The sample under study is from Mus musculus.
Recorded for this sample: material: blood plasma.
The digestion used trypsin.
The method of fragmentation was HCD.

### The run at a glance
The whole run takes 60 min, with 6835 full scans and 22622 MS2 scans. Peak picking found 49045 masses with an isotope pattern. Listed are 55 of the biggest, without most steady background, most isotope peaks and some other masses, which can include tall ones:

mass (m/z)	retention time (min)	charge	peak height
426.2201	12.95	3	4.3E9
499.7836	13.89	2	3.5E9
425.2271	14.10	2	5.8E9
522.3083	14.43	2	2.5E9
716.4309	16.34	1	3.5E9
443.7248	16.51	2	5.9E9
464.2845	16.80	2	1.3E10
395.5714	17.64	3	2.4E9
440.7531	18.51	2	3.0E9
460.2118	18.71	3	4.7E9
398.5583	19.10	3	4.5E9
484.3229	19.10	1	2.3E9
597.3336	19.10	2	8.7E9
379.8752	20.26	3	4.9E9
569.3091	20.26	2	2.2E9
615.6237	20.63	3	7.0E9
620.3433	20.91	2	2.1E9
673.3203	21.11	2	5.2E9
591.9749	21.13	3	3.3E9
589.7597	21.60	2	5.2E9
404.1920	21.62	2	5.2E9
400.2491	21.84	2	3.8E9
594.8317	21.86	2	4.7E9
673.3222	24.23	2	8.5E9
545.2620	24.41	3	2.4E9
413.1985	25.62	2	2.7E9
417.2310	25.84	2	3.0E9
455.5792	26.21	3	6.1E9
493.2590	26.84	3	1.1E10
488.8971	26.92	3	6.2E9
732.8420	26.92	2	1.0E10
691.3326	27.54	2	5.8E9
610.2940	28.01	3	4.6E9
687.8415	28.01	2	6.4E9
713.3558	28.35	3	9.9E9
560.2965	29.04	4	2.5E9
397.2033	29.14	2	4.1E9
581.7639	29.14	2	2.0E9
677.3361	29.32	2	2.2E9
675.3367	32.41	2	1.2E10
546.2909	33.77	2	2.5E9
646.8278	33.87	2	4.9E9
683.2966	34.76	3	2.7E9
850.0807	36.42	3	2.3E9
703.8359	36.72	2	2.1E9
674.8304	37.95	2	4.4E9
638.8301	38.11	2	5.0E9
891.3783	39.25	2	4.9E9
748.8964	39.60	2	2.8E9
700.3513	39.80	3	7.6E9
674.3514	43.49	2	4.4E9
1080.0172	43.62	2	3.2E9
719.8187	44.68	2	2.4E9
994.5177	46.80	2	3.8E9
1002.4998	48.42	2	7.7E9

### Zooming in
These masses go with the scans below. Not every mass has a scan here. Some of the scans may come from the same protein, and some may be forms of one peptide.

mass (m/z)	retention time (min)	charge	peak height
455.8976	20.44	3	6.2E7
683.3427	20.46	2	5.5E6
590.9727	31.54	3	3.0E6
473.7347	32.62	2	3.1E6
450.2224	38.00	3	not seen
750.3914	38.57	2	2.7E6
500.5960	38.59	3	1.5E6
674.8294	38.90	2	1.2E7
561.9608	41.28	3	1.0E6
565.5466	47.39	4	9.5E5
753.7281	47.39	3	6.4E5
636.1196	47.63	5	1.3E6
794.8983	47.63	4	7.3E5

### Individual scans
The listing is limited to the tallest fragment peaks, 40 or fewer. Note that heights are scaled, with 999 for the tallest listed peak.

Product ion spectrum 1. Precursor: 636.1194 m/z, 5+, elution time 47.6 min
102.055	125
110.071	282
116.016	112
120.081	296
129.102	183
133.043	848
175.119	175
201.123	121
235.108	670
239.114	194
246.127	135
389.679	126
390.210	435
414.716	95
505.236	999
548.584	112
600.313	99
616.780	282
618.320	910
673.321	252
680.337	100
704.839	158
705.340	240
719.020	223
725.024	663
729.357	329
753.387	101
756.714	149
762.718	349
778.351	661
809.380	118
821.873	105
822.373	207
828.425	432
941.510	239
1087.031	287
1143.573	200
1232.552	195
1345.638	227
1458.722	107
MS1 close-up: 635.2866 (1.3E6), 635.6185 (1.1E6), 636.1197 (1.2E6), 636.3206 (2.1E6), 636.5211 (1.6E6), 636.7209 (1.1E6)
Assignments: 175.119 (y1), 390.210 (y3), 505.236 (y4), 618.320 (y5), 778.351 (y6), 389.679 (y6++), 239.114 (b2), 600.313 (b5), 729.357 (b6), 828.425 (b7), 414.716 (b7++), 941.510 (b8), 1087.031 (b18++), 725.024 (b18+++), 1143.573 (b19++), 762.718 (b19+++), 102.055 (E immonium), 110.071 (H immonium), 120.081 (F immonium), 133.043 (C(cam) immonium)
Match: HTTIFEVLPEKADRDQYELLC[Carbamidomethyl]LDNTR, 0.90

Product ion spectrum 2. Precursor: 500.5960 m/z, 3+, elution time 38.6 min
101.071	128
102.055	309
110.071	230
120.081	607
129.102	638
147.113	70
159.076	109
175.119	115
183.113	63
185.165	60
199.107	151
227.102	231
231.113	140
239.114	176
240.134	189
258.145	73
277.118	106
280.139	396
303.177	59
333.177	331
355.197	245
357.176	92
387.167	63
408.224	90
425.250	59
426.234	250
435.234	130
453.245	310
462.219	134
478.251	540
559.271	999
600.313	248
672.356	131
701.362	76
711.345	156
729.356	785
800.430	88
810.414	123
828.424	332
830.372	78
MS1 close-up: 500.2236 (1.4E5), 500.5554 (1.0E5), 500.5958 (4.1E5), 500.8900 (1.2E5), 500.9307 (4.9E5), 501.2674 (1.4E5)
Relative to scan 1, the neutral mass is about 1676.79 Da lighter. Shared peaks include scan 1's b2, b5, b6 and b7.
Assignments: 333.177 (y3), 462.219 (y4), 559.271 (y5), 280.139 (y5++), 672.356 (y6), 239.114 (b2), 453.245 (b4), 600.313 (b5), 729.356 (b6), 828.424 (b7), 435.234 (b4-H2O), 711.345 (b6-H2O), 810.414 (b7-H2O), 425.250 (a4), 701.362 (a6), 800.430 (a7), 199.107 (int PE-CO), 227.102 (int PE), 240.134 (int EK-H2O), 258.145 (int EK), 277.118 (int FE), 355.197 (int PEK), 426.234 (int PEKA), 102.055 (E immonium), 110.071 (H immonium), 120.081 (F immonium)
Match: HTTIFEVLPEKAD, 0.99

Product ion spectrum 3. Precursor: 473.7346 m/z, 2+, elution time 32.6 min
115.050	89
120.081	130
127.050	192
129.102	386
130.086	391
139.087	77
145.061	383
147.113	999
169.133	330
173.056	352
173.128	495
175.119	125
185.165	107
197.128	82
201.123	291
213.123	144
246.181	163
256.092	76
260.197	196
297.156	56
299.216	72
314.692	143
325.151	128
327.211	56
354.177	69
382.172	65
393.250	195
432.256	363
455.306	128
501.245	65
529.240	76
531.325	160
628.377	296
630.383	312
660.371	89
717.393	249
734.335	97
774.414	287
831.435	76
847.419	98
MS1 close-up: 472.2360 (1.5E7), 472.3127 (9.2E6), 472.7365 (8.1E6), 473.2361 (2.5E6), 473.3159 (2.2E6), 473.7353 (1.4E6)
Assignments: 147.113 (y1), 246.181 (y2), 393.250 (y3), 660.371 (y6), 717.393 (y7), 774.414 (y8), 831.435 (y9), 173.056 (b2), 129.102 (y1-H2O), 130.086 (y1-NH3), 145.061 (a2), 115.050 (int GG), 325.151 (int GD[Dehydrated]VA), 120.081 (F immonium)
Match: DGGGD[Dehydrated]VAFVK, 0.85

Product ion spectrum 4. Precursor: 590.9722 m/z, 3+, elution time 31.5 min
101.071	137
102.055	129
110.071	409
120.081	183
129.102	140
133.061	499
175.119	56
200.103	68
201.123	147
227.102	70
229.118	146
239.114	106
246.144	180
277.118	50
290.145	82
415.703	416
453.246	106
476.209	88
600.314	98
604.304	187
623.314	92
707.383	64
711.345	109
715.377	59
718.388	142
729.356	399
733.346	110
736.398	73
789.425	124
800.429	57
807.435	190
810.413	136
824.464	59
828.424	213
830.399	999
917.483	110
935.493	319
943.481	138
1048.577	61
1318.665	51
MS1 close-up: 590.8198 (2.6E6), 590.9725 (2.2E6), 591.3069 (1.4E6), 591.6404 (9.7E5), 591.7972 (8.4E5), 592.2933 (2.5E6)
Relative to scan 2, this peptide measures about 271.13 Da heavier. Shared peaks include that scan's b2, b4, b5, b6 and b7. Moved by the same mass, divided by the ion's charge: that scan's y3 to 604.304 (y5 here), y4 to 733.346 (y6 here), y5 to 830.399 (y7 here), y5++ to 415.703 (y7++ here), y6 to 943.481 (y8 here).
Assignments: 290.145 (y2), 476.209 (y4), 604.304 (y5), 733.346 (y6), 830.399 (y7), 415.703 (y7++), 943.481 (y8), 1318.665 (y11), 239.114 (b2), 453.246 (b4), 600.314 (b5), 729.356 (b6), 828.424 (b7), 711.345 (b6-H2O), 810.413 (b7-H2O), 800.429 (a7), 201.123 (int EV-CO), 227.102 (int PE), 229.118 (int EV), 277.118 (int FE), 102.055 (E immonium), 110.071 (H immonium), 120.081 (F immonium)
Match: HTTIFEVLPEKADRD, 0.99

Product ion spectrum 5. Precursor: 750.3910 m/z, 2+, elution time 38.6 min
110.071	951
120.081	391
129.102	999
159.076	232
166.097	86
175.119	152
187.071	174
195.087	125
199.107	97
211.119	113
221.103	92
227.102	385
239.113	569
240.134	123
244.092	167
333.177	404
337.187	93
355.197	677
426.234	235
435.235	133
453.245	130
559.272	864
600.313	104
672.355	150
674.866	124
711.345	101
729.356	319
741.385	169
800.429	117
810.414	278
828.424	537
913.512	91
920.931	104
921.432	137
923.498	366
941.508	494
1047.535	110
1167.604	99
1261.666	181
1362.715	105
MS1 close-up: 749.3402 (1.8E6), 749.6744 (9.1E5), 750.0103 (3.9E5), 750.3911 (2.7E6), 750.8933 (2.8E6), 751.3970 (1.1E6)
The same neutral mass as scan 2, in a different charge state and at about the same time. Recurring here: scan 2's b2, b4, b5, b6, b7, y3, y5 and y6.
Assignments: 333.177 (y3), 559.272 (y5), 672.355 (y6), 1047.535 (y9), 1261.666 (y11), 1362.715 (y12), 239.113 (b2), 453.245 (b4), 600.313 (b5), 729.356 (b6), 828.424 (b7), 941.508 (b8), 1167.604 (b10), 187.071 (y2-H2O), 221.103 (b2-H2O), 435.235 (b4-H2O), 711.345 (b6-H2O), 810.414 (b7-H2O), 923.498 (b8-H2O), 674.866 (b12-H2O++), 211.119 (a2), 800.429 (a7), 913.512 (a8), 741.385 (parent-H2O++), 199.107 (int PE-CO), 227.102 (int PE), 337.187 (int PEK-H2O), 355.197 (int PEK), 426.234 (int PEKA), 110.071 (H immonium), 120.081 (F immonium)
Match: HTTIFEVLPEKAD, 0.99

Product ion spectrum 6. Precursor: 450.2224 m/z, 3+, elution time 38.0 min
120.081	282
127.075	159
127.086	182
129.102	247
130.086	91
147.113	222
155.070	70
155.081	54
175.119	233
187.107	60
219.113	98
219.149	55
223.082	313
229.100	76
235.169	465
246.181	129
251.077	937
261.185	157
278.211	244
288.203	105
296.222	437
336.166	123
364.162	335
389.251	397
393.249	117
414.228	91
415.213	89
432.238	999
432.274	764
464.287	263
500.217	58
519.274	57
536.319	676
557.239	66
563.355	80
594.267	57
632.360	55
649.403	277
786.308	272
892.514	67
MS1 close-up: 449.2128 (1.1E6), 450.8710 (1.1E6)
Compared with scan 3, this peptide measures about 402.19 Da heavier. The peaks in common include scan 3's y1, y2 and y3.
Assignments: 147.113 (y1), 246.181 (y2), 393.249 (y3), 464.287 (y4), 563.355 (y5), 500.217 (b4), 557.239 (b5), 786.308 (b8), 129.102 (y1-H2O), 130.086 (y1-NH3), 229.100 (a2), 120.081 (F immonium)
Match: C[Pyro-carbamidomethyl]LKDGGGDVAFVK, 0.70

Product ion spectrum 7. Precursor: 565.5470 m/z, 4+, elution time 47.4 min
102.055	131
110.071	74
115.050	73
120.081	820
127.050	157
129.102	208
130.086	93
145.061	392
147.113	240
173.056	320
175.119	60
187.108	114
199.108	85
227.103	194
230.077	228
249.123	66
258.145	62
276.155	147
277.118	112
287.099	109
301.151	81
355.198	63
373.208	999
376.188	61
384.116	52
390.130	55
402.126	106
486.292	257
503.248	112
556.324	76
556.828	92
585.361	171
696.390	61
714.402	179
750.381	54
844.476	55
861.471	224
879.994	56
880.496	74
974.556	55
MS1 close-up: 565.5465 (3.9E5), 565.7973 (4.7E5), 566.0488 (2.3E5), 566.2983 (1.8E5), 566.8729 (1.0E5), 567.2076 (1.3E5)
Assignments: 147.113 (y1), 276.155 (y2), 373.208 (y3), 187.108 (y3++), 486.292 (y4), 585.361 (y5), 714.402 (y6), 861.471 (y7), 974.556 (y8), 844.476 (y14++), 879.994 (y15++), 173.056 (b2), 230.077 (b3), 287.099 (b4), 402.126 (b5), 129.102 (y1-H2O), 130.086 (y1-NH3), 258.145 (y2-H2O), 355.198 (y3-H2O), 384.116 (b5-H2O), 145.061 (a2), 115.050 (int GG), 199.108 (int PE-CO), 227.103 (int PE), 249.123 (int FE-CO), 277.118 (int FE), 376.188 (int FEV), 102.055 (E immonium), 110.071 (H immonium), 120.081 (F immonium), 880.496 (y15++ isotope)
Match: DGGGDVAFVKHTTIFEVLPEK, 0.99

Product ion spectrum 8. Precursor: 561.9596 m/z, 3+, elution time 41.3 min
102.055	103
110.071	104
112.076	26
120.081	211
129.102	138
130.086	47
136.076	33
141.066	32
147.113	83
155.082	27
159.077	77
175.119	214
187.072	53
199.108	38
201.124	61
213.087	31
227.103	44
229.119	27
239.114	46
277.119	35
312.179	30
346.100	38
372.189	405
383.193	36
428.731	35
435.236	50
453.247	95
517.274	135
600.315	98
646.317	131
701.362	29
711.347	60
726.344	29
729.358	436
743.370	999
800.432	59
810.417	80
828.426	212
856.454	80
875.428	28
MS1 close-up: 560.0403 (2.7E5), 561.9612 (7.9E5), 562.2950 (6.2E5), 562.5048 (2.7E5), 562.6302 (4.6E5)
Compared with scan 4, the neutral mass is about 87.04 Da lighter. Recurring here: scan 4's b2, b4, b5, b6 and b7. Moved by the same mass, divided by the ion's charge: scan 4's y5 to 517.274 (y4 here), y6 to 646.317 (y5 here), y7 to 743.370 (y6 here), y7++ to 372.189 (y6++ here), y8 to 856.454 (y7 here).
Assignments: 175.119 (y1), 517.274 (y4), 646.317 (y5), 743.370 (y6), 372.189 (y6++), 856.454 (y7), 428.731 (y7++), 239.114 (b2), 453.247 (b4), 600.315 (b5), 729.358 (b6), 828.426 (b7), 726.344 (y6-NH3), 435.236 (b4-H2O), 711.347 (b6-H2O), 810.417 (b7-H2O), 701.362 (a6), 800.432 (a7), 159.077 (int AD-CO), 187.072 (int AD), 199.108 (int PE-CO), 201.124 (int EV-CO), 227.103 (int PE), 229.119 (int EV), 277.119 (int FE), 383.193 (int PEK[Formyl]), 102.055 (E immonium), 110.071 (H immonium), 120.081 (F immonium)
Match: HTTIFEVLPEK[Formyl]ADR, 0.90

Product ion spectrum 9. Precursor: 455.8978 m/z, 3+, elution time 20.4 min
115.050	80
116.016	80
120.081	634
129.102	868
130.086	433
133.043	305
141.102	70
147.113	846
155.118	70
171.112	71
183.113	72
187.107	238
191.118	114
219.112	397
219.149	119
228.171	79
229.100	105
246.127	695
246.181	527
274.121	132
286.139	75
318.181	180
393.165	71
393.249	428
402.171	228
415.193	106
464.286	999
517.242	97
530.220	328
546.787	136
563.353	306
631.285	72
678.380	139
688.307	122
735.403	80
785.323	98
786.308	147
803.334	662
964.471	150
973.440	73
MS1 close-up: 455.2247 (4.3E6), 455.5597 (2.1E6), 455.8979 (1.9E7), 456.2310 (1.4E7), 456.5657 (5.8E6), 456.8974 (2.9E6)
Compared with scan 3, this peptide measures about 419.22 Da heavier. The peaks in common include scan 3's y1, y2 and y3.
Assignments: 147.113 (y1), 246.181 (y2), 393.249 (y3), 464.286 (y4), 563.353 (y5), 678.380 (y6), 735.403 (y7), 964.471 (y10), 546.787 (y11++), 274.121 (b2), 517.242 (b4), 631.285 (b6), 688.307 (b7), 803.334 (b8), 402.171 (b8++), 973.440 (b10), 129.102 (y1-H2O), 130.086 (y1-NH3), 228.171 (y2-H2O), 785.323 (b8-H2O), 786.308 (b8-NH3), 393.165 (b8-H2O++), 133.043 (a1), 246.127 (a2), 115.050 (int GG), 171.112 (int VA), 191.118 (int AF-CO), 219.112 (int AF), 286.139 (int DVA), 318.181 (int VAF), 120.081 (F immonium)
Match: C[Carbamidomethyl]LKDGGGDVAFVK, 0.99

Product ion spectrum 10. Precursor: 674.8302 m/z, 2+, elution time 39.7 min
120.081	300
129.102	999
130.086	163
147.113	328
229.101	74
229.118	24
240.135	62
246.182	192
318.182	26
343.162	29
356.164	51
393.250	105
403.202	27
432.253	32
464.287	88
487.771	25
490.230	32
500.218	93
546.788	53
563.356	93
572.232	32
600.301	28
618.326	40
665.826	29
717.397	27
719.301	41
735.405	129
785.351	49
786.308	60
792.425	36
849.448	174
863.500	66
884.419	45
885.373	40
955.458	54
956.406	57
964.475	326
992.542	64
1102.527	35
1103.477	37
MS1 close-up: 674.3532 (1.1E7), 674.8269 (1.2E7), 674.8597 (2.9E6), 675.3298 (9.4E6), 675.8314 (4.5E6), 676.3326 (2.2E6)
Relative to scan 9, the neutral mass is about 17.03 Da lighter. Recurring here: scan 9's y1, y2, y3, y4, y5, y7, y10 and y11++. Shifted by that mass: scan 9's b4 to 500.218, b8 to 786.308.
Assignments: 147.113 (y1), 246.182 (y2), 393.250 (y3), 464.287 (y4), 563.356 (y5), 735.405 (y7), 792.425 (y8), 849.448 (y9), 964.475 (y10), 546.788 (y11++), 500.218 (b4), 786.308 (b8), 885.373 (b9), 1103.477 (b11), 129.102 (y1-H2O), 130.086 (y1-NH3), 717.397 (y7-H2O), 229.101 (a2), 665.826 (parent-H2O++), 318.182 (int VAF), 343.162 (int GDVA), 120.081 (F immonium)
Match: C[Pyro-carbamidomethyl]LKDGGGDVAFVK, 0.75

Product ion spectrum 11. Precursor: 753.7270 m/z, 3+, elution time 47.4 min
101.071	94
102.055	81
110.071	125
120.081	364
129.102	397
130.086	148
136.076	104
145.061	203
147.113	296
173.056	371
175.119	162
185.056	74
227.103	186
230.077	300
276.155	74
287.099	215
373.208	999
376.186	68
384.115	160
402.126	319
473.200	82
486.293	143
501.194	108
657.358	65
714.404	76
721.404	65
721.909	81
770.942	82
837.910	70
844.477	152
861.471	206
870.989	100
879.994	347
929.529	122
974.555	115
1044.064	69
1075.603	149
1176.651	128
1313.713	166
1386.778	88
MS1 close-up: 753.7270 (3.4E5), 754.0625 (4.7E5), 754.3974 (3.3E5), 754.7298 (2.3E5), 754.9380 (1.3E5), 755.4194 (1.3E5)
The same neutral mass as scan 7, at another charge and at about the same time. Recurring here: that scan's y2, y3, y4, y6, y7, y8, y14++ and y15++.
Assignments: 147.113 (y1), 276.155 (y2), 373.208 (y3), 486.293 (y4), 714.404 (y6), 861.471 (y7), 974.555 (y8), 1075.603 (y9), 1176.651 (y10), 1313.713 (y11), 657.358 (y11++), 721.404 (y12++), 770.942 (y13++), 844.477 (y14++), 879.994 (y15++), 929.529 (y16++), 1044.064 (y19++), 173.056 (b2), 230.077 (b3), 287.099 (b4), 402.126 (b5), 501.194 (b6), 837.910 (b16++), 129.102 (y1-H2O), 130.086 (y1-NH3), 870.989 (y15-H2O++), 384.115 (b5-H2O), 145.061 (a2), 473.200 (a6), 227.103 (int PE), 376.186 (int FEV), 102.055 (E immonium), 110.071 (H immonium), 120.081 (F immonium), 721.909 (y12++ isotope)
Match: DGGGDVAFVKHTTIFEVLPEK, 0.99

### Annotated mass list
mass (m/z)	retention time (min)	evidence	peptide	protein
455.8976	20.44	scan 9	C[Carbamidomethyl]LKDGGGDVAFVK	Tf
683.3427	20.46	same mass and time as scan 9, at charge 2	C[Carbamidomethyl]LKDGGGDVAFVK	Tf
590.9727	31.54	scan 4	HTTIFEVLPEKADRD	Tf
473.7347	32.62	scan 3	DGGGD[Dehydrated]VAFVK	Tf
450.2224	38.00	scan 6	C[Pyro-carbamidomethyl]LKDGGGDVAFVK (uncertain)	Tf, if the peptide is right
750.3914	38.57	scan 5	HTTIFEVLPEKAD	Tf
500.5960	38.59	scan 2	HTTIFEVLPEKAD	Tf
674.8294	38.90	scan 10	C[Pyro-carbamidomethyl]LKDGGGDVAFVK (uncertain)	Tf, if the peptide is right
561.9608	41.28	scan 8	HTTIFEVLPEK[Formyl]ADR	Tf
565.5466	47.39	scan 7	DGGGDVAFVKHTTIFEVLPEK	Tf
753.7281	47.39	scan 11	DGGGDVAFVKHTTIFEVLPEK	Tf
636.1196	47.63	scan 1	HTTIFEVLPEKADRDQYELLC[Carbamidomethyl]LDNTR	Tf
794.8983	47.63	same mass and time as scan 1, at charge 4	HTTIFEVLPEKADRDQYELLC[Carbamidomethyl]LDNTR	Tf

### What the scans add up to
- Scans 1, 2, 3, 4, 5, 7, 8, 9 and 11: 7 peptides of Serotransferrin (Tf, Q921I1). These scans cover residues 213-251 of its 697 residues. Scans 6 and 10 may belong here too.